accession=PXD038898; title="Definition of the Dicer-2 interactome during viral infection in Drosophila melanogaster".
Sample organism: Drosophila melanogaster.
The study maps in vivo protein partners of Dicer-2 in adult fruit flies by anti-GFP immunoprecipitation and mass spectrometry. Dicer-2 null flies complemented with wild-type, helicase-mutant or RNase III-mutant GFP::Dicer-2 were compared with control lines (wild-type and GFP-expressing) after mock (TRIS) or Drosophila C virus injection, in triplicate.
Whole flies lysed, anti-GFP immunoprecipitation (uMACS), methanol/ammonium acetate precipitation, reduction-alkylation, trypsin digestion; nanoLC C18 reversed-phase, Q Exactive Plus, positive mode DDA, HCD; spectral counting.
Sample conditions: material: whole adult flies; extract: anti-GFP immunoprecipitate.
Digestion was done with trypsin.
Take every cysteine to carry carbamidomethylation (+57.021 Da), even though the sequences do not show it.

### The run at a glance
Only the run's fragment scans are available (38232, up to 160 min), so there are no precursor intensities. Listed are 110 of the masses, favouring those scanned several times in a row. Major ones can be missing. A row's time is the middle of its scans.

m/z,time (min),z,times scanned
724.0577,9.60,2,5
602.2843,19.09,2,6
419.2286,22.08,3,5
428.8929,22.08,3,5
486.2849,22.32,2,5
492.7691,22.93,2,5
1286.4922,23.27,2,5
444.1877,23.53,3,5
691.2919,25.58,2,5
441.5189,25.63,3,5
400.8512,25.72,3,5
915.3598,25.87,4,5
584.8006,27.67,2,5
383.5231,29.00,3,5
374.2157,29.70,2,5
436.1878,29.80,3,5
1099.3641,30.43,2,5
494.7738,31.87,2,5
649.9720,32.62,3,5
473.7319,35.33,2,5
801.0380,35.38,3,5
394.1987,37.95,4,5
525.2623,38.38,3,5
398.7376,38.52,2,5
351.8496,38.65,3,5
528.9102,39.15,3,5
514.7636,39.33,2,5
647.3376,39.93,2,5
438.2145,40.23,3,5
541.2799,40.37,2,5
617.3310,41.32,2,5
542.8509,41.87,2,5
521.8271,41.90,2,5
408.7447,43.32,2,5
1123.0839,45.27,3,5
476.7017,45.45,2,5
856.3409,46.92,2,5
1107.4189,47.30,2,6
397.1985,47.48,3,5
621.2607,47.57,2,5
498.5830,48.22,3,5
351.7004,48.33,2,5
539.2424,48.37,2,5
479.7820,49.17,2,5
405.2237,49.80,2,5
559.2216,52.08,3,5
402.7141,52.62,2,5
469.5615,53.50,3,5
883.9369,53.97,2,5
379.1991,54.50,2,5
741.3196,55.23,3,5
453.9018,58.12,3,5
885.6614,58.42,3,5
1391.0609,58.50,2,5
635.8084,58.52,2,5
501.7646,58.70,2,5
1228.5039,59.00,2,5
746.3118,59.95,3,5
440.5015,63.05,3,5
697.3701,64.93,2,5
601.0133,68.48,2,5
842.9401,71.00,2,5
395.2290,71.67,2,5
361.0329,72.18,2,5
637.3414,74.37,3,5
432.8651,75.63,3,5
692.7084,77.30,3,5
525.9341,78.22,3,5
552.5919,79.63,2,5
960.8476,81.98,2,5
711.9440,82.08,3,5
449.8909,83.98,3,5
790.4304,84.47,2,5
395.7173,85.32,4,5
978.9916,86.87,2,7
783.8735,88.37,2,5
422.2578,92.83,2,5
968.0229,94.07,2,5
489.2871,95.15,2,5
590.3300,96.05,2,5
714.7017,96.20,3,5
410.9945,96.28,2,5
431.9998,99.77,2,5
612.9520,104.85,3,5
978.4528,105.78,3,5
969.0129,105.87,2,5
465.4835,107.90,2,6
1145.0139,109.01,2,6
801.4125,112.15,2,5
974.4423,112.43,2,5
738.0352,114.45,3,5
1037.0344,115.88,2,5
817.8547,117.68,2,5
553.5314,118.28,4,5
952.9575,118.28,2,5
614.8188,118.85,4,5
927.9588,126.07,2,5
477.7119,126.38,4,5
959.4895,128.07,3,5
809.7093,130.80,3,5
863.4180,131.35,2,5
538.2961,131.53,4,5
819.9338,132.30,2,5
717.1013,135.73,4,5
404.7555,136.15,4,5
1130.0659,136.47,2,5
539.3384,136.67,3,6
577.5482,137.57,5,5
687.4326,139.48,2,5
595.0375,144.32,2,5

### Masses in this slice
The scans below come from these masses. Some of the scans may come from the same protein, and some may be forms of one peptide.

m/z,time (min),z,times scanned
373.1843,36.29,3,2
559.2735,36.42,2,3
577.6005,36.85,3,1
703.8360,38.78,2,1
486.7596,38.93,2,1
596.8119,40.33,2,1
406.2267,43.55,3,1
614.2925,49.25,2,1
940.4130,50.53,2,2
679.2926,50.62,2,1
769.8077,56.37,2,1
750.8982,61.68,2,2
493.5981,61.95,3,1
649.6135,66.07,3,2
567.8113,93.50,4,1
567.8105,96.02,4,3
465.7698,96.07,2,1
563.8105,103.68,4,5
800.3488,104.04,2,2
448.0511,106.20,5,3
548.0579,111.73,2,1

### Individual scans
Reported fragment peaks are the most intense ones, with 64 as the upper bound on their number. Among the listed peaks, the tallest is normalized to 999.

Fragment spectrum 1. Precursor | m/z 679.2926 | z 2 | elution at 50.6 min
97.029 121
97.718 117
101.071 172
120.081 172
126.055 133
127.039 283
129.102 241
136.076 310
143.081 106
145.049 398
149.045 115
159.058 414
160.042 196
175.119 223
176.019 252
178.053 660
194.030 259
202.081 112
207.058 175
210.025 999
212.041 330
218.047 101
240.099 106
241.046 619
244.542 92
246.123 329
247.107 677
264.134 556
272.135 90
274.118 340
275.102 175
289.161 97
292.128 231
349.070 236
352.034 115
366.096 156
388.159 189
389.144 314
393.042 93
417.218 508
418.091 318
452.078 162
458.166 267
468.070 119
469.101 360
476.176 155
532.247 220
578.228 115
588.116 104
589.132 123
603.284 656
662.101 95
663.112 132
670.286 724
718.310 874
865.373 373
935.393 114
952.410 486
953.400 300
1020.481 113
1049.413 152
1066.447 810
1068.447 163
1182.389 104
Hits:
* QYNSFDADQNR (prob. 99%)
Peaks accounted for:
175.119 → y1
289.161 → y2
417.218 → y3
532.247 → y4
603.284 → y5
718.310 → y6
865.373 → y7
952.410 → y8
1066.447 → y9
292.128 → b2
272.135 → y2-17
274.118 → b2-18
275.102 → b2-17
388.159 → b3-18
389.144 → b3-17
476.176 → b4-17
101.071 → a1
264.134 → a2
670.286 → p-18^2+
202.081 → int(NS)
120.081 → immonium F
136.076 → immonium Y

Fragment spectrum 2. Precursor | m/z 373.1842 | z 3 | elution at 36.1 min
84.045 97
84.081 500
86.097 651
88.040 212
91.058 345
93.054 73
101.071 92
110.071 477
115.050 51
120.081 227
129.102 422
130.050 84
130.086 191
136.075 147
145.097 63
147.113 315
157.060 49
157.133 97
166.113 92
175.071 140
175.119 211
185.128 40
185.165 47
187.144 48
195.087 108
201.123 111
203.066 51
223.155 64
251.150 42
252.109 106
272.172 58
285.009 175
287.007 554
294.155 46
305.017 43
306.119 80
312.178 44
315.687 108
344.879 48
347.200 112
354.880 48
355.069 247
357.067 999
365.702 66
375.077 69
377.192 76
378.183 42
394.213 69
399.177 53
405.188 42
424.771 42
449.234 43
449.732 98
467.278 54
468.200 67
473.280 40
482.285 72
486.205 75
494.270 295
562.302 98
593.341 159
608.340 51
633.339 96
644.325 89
Hits:
* DSQGHVFATR (prob. 99%)
Peaks accounted for:
175.119 → y1
347.200 → y3
494.270 → y4
593.341 → y5
365.702 → y6^2+
394.213 → y7^2+
203.066 → b2
449.234 → y8-18^2+
449.732 → y8-17^2+
88.040 → a1
175.071 → a2
294.155 → int(GHV)
84.045 → immonium Q-17
101.071 → immonium Q
110.071 → immonium H
120.081 → immonium F

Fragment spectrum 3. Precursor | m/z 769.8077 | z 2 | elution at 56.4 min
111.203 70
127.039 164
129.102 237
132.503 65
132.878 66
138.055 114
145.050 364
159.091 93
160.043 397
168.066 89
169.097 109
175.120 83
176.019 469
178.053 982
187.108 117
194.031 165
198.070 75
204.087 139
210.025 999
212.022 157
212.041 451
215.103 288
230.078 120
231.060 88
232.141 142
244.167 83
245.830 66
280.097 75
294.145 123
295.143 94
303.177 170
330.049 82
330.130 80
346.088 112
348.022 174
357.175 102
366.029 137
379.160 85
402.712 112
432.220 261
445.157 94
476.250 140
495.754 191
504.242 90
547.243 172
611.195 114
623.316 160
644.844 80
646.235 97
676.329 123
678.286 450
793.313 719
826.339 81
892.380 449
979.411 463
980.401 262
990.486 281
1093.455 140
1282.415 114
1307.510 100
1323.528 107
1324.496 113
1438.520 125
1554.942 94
Hits:
* VDDDNSVDMDEAGR at M+1 (prob. 99%)
Peaks accounted for:
175.120 → y1
232.141 → y2
303.177 → y3
432.220 → y4
547.243 → y5
678.286 → y6
793.313 → y7
892.380 → y8
979.411 → y9
1093.455 → y10
1323.528 → y12
1438.520 → y13
215.103 → b2
330.130 → b3
445.157 → b4
646.235 → b6
187.108 → a2
346.088 → int(DDD)

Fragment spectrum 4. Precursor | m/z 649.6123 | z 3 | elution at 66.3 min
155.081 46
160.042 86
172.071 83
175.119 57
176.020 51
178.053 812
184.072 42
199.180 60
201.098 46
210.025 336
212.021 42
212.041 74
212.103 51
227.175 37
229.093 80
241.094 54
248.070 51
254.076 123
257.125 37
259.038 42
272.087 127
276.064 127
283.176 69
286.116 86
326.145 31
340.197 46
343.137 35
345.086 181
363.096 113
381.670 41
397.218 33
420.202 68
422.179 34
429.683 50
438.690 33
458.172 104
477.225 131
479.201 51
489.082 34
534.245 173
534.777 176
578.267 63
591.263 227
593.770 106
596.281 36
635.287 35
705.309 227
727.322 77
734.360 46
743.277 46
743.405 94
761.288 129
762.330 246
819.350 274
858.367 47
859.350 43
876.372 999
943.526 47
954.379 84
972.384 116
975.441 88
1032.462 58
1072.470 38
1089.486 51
Hits:
* DCSLGGGGGPGGVGGGGGGGGGGMR (prob. 99%)
Peaks accounted for:
175.119 → y1
420.202 → y4
477.225 → y5
534.245 → y6
591.263 → y7
705.309 → y9
762.330 → y10
381.670 → y10^2+
819.350 → y11
876.372 → y12
438.690 → y12^2+
975.441 → y13
1032.462 → y14
1089.486 → y15
593.770 → y16^2+
276.064 → b2
363.096 → b3
761.288 → b9
972.384 → b12
859.350 → y12-17
345.086 → b3-18
458.172 → b4-18
743.277 → b9-18
954.379 → b12-18
248.070 → a2
155.081 → int(GP)
172.071 → int(GGG)
212.103 → int(GGP)
229.093 → int(GGGG)

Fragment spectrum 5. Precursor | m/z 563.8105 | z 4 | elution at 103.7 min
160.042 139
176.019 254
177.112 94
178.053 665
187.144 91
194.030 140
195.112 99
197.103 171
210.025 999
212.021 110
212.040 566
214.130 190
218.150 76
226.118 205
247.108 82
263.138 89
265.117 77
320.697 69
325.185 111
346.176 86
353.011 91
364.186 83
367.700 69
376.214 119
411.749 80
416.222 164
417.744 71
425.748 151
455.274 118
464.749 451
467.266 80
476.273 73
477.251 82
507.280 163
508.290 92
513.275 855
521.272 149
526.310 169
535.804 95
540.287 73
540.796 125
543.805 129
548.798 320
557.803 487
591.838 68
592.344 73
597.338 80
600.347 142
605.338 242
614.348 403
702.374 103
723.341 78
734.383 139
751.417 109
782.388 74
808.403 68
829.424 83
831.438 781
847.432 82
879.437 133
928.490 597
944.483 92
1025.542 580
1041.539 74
Hits:
* GRP[Oxidation]KAPQVYTIPPPKEQMAK (prob. 75%)
* anything else (prob. 25%)
Peaks accounted for:
218.150 → y2
477.251 → y4
734.383 → y6
367.700 → y6^2+
831.438 → y7
416.222 → y7^2+
928.490 → y8
464.749 → y8^2+
1025.542 → y9
513.275 → y9^2+
214.130 → b2
455.274 → b4
526.310 → b5
751.417 → b7
376.214 → b7^2+
425.748 → b8^2+
507.280 → b9^2+
557.803 → b10^2+
614.348 → b11^2+
197.103 → b2-17
548.798 → b10-18^2+
605.338 → b11-18^2+
195.112 → int(PP)
226.118 → int(PQ)
247.108 → int(YT-18)
263.138 → int(VY)
265.117 → int(YT)
325.185 → int(PQV)
346.176 → int(VYT-18)
364.186 → int(VYT)

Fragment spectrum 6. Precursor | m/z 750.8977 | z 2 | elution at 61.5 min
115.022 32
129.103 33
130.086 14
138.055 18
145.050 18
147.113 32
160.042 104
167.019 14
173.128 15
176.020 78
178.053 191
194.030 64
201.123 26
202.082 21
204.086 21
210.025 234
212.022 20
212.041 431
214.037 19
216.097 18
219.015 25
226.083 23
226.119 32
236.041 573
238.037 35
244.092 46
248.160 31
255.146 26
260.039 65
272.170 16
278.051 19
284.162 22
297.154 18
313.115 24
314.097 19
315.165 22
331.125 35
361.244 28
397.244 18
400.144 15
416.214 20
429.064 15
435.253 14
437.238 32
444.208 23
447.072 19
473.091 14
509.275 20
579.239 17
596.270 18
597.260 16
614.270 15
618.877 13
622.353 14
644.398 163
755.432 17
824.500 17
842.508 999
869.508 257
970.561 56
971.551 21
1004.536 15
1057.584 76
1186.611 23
Hits:
* LSNESTPQPSVITK (prob. 99%)
Peaks accounted for:
147.113 → y1
248.160 → y2
361.244 → y3
644.398 → y6
869.508 → y8
435.253 → y8^2+
970.561 → y9
1057.584 → y10
201.123 → b2
315.165 → b3
444.208 → b4
129.103 → y1-18
130.086 → y1-17
755.432 → y7-17
297.154 → b3-18
614.270 → b6-18
173.128 → a2
416.214 → a4

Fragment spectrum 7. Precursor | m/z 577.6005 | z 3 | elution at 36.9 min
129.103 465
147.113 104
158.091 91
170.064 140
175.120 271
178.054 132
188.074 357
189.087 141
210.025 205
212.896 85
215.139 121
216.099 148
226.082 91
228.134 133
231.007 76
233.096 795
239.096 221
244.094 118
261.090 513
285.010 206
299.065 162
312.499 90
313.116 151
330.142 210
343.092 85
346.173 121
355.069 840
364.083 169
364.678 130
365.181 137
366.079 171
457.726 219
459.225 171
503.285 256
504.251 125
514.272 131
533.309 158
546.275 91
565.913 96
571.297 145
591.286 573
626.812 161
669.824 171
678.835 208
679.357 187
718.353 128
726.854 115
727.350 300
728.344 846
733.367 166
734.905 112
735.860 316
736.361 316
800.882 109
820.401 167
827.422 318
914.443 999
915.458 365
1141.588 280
Hits:
* MENSQNISVHSSNQR (prob. 99%)
Peaks accounted for:
175.120 → y1
504.251 → y4
591.286 → y5
728.344 → y6
364.678 → y6^2+
827.422 → y7
914.443 → y8
457.726 → y8^2+
514.272 → y9^2+
1141.588 → y10
571.297 → y10^2+
678.835 → y12^2+
735.860 → y13^2+
261.090 → b2
158.091 → y1-17
626.812 → y11-17^2+
669.824 → y12-18^2+
726.854 → y13-18^2+
727.350 → y13-17^2+
233.096 → a2
216.099 → int(SQ)
226.082 → int(EN-18)
228.134 → int(NI)
244.094 → int(EN)
330.142 → int(NSQ)
736.361 → y13^2+ M+1

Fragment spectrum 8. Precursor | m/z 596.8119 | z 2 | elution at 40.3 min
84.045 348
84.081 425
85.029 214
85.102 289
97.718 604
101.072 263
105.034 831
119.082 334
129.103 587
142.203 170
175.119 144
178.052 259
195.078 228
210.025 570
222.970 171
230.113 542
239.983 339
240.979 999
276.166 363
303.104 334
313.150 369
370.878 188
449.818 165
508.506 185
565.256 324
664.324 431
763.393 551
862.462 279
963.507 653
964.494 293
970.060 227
Hits:
* TQTVVVSSDTR (prob. 99%)
Peaks accounted for:
175.119 → y1
276.166 → y2
565.256 → y5
664.324 → y6
763.393 → y7
862.462 → y8
963.507 → y9
230.113 → b2
313.150 → b3-18
84.045 → immonium Q-17
101.072 → immonium Q

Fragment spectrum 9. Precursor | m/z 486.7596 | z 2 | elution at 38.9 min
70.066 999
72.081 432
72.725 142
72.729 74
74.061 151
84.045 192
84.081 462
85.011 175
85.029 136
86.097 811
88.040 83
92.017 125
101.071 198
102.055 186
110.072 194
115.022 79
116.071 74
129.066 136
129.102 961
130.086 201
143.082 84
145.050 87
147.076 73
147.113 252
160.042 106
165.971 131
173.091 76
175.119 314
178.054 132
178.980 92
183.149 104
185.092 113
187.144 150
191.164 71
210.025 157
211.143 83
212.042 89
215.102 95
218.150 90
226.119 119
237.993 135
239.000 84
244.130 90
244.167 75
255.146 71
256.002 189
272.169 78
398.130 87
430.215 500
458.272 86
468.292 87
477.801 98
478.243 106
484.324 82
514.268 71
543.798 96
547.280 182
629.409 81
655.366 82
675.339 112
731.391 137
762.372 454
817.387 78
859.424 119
Hits:
* LPSQADSVR (prob. 98%)
Peaks accounted for:
175.119 → y1
547.280 → y5
675.339 → y6
762.372 → y7
859.424 → y8
430.215 → y8^2+
211.143 → b2
183.149 → a2
478.243 → p-17^2+
70.066 → immonium P
72.081 → immonium V
84.045 → immonium Q-17
86.097 → immonium L/I
88.040 → immonium D
101.071 → immonium Q

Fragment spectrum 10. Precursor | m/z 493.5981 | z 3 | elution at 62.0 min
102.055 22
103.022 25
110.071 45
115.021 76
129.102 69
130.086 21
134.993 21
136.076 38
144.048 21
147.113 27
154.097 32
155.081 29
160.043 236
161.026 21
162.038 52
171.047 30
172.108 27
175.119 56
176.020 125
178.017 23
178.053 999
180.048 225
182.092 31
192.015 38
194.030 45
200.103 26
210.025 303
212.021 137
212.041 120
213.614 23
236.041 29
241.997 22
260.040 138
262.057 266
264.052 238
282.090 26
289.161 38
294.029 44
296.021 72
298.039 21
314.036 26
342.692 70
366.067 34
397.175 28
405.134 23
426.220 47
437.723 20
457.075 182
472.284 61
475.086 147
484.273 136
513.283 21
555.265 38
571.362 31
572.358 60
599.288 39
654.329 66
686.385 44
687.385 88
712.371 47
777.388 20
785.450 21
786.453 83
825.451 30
Hits:
* VDRNNLLVEHGGR (prob. 90%)
Peaks accounted for:
175.119 → y1
289.161 → y3
426.220 → y4
213.614 → y4^2+
555.265 → y5
654.329 → y6
599.288 → b5
712.371 → b6
825.451 → b7
102.055 → immonium E
110.071 → immonium H

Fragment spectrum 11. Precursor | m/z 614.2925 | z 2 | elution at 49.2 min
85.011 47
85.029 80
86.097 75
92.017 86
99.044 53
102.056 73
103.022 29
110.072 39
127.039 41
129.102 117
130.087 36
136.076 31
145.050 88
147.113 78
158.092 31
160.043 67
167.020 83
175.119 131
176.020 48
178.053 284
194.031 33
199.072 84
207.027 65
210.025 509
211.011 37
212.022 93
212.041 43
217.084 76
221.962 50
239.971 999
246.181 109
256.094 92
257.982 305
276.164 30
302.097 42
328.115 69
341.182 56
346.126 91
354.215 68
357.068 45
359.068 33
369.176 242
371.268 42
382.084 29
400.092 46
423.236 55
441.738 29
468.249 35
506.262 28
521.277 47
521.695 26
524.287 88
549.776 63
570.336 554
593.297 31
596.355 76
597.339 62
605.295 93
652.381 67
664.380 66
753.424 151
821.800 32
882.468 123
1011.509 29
Hits:
* [Acetyl]-SSEETKTFTR (prob. 90%)
Peaks accounted for:
175.119 → y1
276.164 → y2
423.236 → y3
524.287 → y4
652.381 → y5
753.424 → y6
882.468 → y7
441.738 → y7^2+
1011.509 → y8
506.262 → y8^2+
549.776 → y9^2+
217.084 → b2
346.126 → b3
158.092 → y1-17
199.072 → b2-18
328.115 → b3-18
102.056 → a1
605.295 → p-18^2+

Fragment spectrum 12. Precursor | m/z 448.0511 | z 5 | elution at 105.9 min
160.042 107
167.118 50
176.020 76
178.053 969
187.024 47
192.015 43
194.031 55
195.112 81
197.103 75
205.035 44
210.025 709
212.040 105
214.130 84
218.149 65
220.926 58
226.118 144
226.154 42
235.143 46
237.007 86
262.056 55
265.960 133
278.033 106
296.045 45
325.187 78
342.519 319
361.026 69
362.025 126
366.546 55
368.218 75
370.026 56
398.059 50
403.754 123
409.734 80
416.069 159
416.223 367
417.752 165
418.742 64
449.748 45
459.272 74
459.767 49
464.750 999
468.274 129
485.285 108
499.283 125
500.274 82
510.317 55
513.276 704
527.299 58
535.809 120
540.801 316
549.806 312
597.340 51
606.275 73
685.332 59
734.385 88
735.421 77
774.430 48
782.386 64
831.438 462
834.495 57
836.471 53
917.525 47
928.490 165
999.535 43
Hits:
* GRPKAPQVYTIPPPKEQMAK (prob. 99%)
Peaks accounted for:
218.149 → y2
734.385 → y6
831.438 → y7
416.223 → y7^2+
928.490 → y8
464.750 → y8^2+
513.276 → y9^2+
342.519 → y9^3+
214.130 → b2
510.317 → b5
735.421 → b7
368.218 → b7^2+
834.495 → b8
417.752 → b8^2+
499.283 → b9^2+
549.806 → b10^2+
197.103 → b2-17
540.801 → b10-18^2+
597.340 → b11-18^2+
167.118 → int(PP-28)
195.112 → int(PP)
226.118 → int(PQ)
226.154 → int(PK)
325.187 → int(PQV)
685.332 → int(PKEQMA)

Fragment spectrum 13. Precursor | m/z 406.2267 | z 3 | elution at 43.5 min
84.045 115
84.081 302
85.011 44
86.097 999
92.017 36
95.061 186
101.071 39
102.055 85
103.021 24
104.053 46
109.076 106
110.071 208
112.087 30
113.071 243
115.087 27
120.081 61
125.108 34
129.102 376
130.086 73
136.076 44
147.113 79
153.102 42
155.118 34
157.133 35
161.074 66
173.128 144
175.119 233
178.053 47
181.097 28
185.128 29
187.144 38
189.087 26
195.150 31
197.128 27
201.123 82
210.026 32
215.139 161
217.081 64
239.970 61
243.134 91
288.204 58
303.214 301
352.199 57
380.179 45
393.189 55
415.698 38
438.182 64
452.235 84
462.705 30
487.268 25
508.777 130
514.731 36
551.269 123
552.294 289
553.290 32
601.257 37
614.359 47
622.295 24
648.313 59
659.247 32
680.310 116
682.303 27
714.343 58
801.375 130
Hits:
* LSIAEERDKR (prob. 99%)
Peaks accounted for:
175.119 → y1
303.214 → y2
352.199 → y5^2+
452.235 → y7^2+
508.777 → y8^2+
552.294 → y9^2+
201.123 → b2
173.128 → a2
84.045 → immonium E-18
84.081 → immonium K-17
86.097 → immonium L/I
102.055 → immonium E
112.087 → immonium R-17

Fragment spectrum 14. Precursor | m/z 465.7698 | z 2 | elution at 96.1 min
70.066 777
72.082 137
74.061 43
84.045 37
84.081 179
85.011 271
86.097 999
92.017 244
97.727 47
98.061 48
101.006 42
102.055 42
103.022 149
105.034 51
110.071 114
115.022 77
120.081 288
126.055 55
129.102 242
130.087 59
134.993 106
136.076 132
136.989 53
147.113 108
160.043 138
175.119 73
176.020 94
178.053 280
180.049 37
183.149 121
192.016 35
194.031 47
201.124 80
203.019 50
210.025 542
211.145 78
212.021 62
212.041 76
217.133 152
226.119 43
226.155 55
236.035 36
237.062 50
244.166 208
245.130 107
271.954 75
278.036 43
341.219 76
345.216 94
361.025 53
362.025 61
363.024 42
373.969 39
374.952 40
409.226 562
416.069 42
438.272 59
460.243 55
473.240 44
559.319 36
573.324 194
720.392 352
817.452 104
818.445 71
Hits:
* LPFLDTPK (prob. 99%)
Peaks accounted for:
147.113 → y1
244.166 → y2
345.216 → y3
460.243 → y4
573.324 → y5
720.392 → y6
817.452 → y7
409.226 → y7^2+
211.145 → b2
129.102 → y1-18
130.087 → y1-17
226.155 → y2-18
183.149 → a2
217.133 → int(PF-28)
245.130 → int(PF)
473.240 → int(PFLD)
70.066 → immonium P
74.061 → immonium T
84.081 → immonium K-17
86.097 → immonium L/I
120.081 → immonium F

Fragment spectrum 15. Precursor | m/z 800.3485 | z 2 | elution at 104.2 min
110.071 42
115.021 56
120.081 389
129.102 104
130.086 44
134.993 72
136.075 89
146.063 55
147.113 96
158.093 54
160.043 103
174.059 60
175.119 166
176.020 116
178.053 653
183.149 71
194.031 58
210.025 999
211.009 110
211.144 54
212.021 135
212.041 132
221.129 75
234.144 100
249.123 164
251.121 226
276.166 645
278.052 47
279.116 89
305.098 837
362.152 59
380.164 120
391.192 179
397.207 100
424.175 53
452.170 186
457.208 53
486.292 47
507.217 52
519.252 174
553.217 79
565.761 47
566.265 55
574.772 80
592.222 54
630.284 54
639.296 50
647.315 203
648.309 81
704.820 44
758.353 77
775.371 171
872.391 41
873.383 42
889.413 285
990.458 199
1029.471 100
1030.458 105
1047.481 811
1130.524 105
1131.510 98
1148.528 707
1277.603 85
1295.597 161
Hits:
* [Acetyl]-MMFTGTNQQQDTR (prob. 99%)
Peaks accounted for:
175.119 → y1
276.166 → y2
391.192 → y3
519.252 → y4
647.315 → y5
775.371 → y6
889.413 → y7
990.458 → y8
1047.481 → y9
1148.528 → y10
574.772 → y10^2+
1295.597 → y11
648.309 → y11^2+
174.059 → b1
305.098 → b2
452.170 → b3
553.217 → b4
158.093 → y1-17
630.284 → y5-17
758.353 → y6-17
872.391 → y7-17
1029.471 → y9-18
1030.458 → y9-17
1130.524 → y10-18
1131.510 → y10-17
565.761 → y10-18^2+
1277.603 → y11-18
639.296 → y11-18^2+
704.820 → y12-18^2+
592.222 → b5-18
146.063 → a1
424.175 → a3
221.129 → int(FT-28)
249.123 → int(FT)
251.121 → int(MF-28)
279.116 → int(MF)
362.152 → int(MFT-18)
380.164 → int(MFT)
120.081 → immonium F
566.265 → y10-18^2+ M+1

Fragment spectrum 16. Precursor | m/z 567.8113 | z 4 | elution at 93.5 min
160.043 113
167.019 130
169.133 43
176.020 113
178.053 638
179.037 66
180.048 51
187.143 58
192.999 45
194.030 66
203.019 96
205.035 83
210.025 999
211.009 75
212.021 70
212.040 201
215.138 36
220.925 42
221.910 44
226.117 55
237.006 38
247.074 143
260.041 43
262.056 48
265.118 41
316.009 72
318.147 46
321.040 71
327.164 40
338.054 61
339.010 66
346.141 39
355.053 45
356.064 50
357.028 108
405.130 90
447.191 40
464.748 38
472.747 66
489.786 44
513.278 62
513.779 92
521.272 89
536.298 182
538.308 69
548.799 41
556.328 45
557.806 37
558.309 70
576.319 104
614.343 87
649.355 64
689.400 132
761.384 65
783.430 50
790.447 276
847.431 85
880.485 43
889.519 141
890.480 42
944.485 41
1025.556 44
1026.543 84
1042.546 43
Hits: no peptide assigned

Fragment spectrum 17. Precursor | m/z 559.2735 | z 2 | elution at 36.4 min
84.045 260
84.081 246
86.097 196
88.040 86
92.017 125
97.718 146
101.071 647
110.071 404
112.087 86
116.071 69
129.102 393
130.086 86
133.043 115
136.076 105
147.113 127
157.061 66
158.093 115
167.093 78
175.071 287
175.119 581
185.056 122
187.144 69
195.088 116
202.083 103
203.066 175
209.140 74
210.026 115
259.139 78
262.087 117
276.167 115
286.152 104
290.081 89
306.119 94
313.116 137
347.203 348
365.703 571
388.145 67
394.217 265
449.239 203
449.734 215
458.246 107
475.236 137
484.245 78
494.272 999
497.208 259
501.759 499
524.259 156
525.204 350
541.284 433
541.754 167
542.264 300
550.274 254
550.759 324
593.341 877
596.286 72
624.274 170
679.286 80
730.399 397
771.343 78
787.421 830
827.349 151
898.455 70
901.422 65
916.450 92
The same neutral mass as scan 2, in a different charge state and at about the same time. The peaks in common include scan 2's b2, y1, y3, y4, y5, y6^2+ and y7^2+.
Hits:
* DSQGHVFATR (prob. 99%)
Peaks accounted for:
175.119 → y1
276.167 → y2
347.203 → y3
494.272 → y4
593.341 → y5
730.399 → y6
365.703 → y6^2+
787.421 → y7
394.217 → y7^2+
458.246 → y8^2+
501.759 → y9^2+
203.066 → b2
388.145 → b4
525.204 → b5
624.274 → b6
771.343 → b7
158.093 → y1-17
259.139 → y2-17
898.455 → y8-17
449.239 → y8-18^2+
449.734 → y8-17^2+
185.056 → b2-18
313.116 → b3-18
88.040 → a1
175.071 → a2
497.208 → a5
550.759 → p-17^2+
167.093 → int(GH-28)
195.088 → int(GH)
84.045 → immonium Q-17
101.071 → immonium Q
110.071 → immonium H
112.087 → immonium R-17

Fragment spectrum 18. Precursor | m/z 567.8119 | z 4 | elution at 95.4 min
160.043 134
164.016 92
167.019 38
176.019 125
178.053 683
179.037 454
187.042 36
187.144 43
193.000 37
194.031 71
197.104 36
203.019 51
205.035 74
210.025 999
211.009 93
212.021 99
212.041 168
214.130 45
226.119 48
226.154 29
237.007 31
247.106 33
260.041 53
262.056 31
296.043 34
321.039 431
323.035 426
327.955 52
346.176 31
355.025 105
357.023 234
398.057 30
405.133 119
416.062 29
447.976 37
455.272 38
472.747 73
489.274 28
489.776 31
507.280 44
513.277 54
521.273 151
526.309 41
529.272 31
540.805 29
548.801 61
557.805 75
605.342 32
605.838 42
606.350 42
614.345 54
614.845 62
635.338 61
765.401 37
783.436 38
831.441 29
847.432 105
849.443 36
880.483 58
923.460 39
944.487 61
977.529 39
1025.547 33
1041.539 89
Hits:
* GRP[Oxidation]KAPQVYTIPPPKEQM[Oxidation]AK (prob. 35%)
* anything else (prob. 65%)
Peaks accounted for:
847.432 → y7
944.487 → y8
472.747 → y8^2+
1041.539 → y9
521.273 → y9^2+
214.130 → b2
455.272 → b4
526.309 → b5
507.280 → b9^2+
557.805 → b10^2+
614.345 → b11^2+
783.436 → y7-64
880.483 → y8-64
489.274 → y9-64^2+
197.104 → b2-17
548.801 → b10-18^2+
605.838 → b11-17^2+
489.776 → y9-64^2+ M+1
614.845 → b11^2+ M+1

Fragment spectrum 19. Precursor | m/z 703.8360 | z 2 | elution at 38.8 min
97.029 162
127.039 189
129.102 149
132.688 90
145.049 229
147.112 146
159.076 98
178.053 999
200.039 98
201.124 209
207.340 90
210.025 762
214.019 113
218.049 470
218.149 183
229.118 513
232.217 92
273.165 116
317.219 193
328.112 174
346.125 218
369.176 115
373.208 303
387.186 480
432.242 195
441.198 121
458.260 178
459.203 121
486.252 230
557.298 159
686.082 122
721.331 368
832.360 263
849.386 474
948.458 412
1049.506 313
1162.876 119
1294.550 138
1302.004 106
Hits:
* IDETVQSSSSPEK (prob. 99%)
Peaks accounted for:
147.112 → y1
373.208 → y3
721.331 → y7
849.386 → y8
948.458 → y9
1049.506 → y10
229.118 → b2
459.203 → b4
129.102 → y1-18
832.360 → y8-17
441.198 → b4-18
201.124 → a2
328.112 → int(DET-18)
346.125 → int(DET)

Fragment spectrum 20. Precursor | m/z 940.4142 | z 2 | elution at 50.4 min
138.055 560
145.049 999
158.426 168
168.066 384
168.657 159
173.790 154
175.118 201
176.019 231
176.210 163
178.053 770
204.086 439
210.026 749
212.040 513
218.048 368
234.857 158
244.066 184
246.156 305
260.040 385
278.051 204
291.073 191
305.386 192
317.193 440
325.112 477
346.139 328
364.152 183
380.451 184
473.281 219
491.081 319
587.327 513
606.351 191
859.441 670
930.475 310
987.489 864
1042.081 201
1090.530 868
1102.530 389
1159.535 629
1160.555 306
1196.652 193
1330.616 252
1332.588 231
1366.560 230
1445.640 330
Hits:
* FTDADGNGN[Deamidated]GAGSQGGGVAAR (prob. 98%)
Peaks accounted for:
175.118 → y1
246.156 → y2
317.193 → y3
473.281 → y5
587.327 → y7
859.441 → y10
930.475 → y11
987.489 → y12
1102.530 → y13
1159.535 → y14
1330.616 → y16
1445.640 → y17
364.152 → b3
346.139 → b3-18

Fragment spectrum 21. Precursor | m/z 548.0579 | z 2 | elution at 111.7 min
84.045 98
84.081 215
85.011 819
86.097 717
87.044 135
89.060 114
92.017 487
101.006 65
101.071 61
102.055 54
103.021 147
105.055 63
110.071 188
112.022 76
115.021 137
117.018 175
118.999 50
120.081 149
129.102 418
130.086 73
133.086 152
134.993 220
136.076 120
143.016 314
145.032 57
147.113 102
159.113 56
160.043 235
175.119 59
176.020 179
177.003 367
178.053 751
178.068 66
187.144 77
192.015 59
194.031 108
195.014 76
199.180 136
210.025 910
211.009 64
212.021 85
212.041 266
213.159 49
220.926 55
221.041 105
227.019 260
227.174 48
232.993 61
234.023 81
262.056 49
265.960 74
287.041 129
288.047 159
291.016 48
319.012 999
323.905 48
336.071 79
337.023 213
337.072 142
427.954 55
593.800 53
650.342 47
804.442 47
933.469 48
Hits: no confident match

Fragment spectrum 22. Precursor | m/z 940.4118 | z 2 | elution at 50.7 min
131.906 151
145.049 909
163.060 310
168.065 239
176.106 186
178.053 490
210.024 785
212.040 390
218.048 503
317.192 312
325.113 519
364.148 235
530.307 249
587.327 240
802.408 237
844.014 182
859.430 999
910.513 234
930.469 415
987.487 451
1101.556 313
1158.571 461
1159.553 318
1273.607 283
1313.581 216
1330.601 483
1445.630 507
Same precursor as scan 20 and at about the same time. A modification may sit on another residue here, which would move the fragments between the two sites. Shared peaks include that scan's b3, y3, y7, y10, y11, y12, y16 and y17.
Hits:
* FTDADGN[Deamidated]GNGAGSQGGGVAAR (prob. 75%)
* FTDADGNGN[Deamidated]GAGSQGGGVAAR (prob. 25%)
Too few site-determining ions to place the modification firmly.
Peaks accounted for (first sequence):
317.192 → y3
530.307 → y6
587.327 → y7
802.408 → y9
859.430 → y10
930.469 → y11
987.487 → y12
1101.556 → y13
1158.571 → y14
1273.607 → y15
1330.601 → y16
1445.630 → y17
364.148 → b3
1313.581 → y16-17

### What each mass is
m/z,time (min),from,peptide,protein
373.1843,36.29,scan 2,DSQGHVFATR,RpS4
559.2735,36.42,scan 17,DSQGHVFATR,RpS4
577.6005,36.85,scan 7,MENSQNISVHSSNQR,spen
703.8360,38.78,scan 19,IDETVQSSSSPEK,spen
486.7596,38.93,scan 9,LPSQADSVR,shot
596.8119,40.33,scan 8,TQTVVVSSDTR,shot
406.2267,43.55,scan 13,LSIAEERDKR,RpS4
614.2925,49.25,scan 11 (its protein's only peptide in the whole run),[Acetyl]-SSEETKTFTR,Cyt-b5 (rests on one peptide)
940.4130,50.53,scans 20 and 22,FTDADGNGN[Deamidated]GAGSQGGGVAAR,rump
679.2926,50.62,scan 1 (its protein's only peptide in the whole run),QYNSFDADQNR,Spn75F (rests on one peptide)
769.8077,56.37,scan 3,VDDDNSVDMDEAGR at M+1,spen
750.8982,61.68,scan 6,LSNESTPQPSVITK,spen
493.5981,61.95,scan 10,VDRNNLLVEHGGR,Tps1
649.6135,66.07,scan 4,DCSLGGGGGPGGVGGGGGGGGGGMR,CNBP
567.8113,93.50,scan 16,unknown,-
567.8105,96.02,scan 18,GRP[Oxidation]KAPQVYTIPPPKEQM[Oxidation]AK (only a guess),-
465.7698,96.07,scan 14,LPFLDTPK,spen
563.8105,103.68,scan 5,GRP[Oxidation]KAPQVYTIPPPKEQMAK (uncertain),-
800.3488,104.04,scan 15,[Acetyl]-MMFTGTNQQQDTR,Srrm1
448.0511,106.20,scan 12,GRPKAPQVYTIPPPKEQMAK,-
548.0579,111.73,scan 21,unknown,-

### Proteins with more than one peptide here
- Scans 2, 13 and 17: 2 peptides of Small ribosomal subunit protein eS4 (RpS4, P41042). These scans cover residues 212-221 and 246-255 of its 261 residues.
- Scans 3, 6, 7, 14 and 19: 5 peptides of Protein split ends (spen, Q8SX83). These scans cover residues 2183-2197, 2960-2973, 3437-3449 and 3475-3496 of its 5560 residues.
- Scans 8 and 9: 2 peptides of Short stop, isoform H (shot, A1Z9J3). These scans cover residues 2841-2851 and 5092-5100 of its 8805 residues.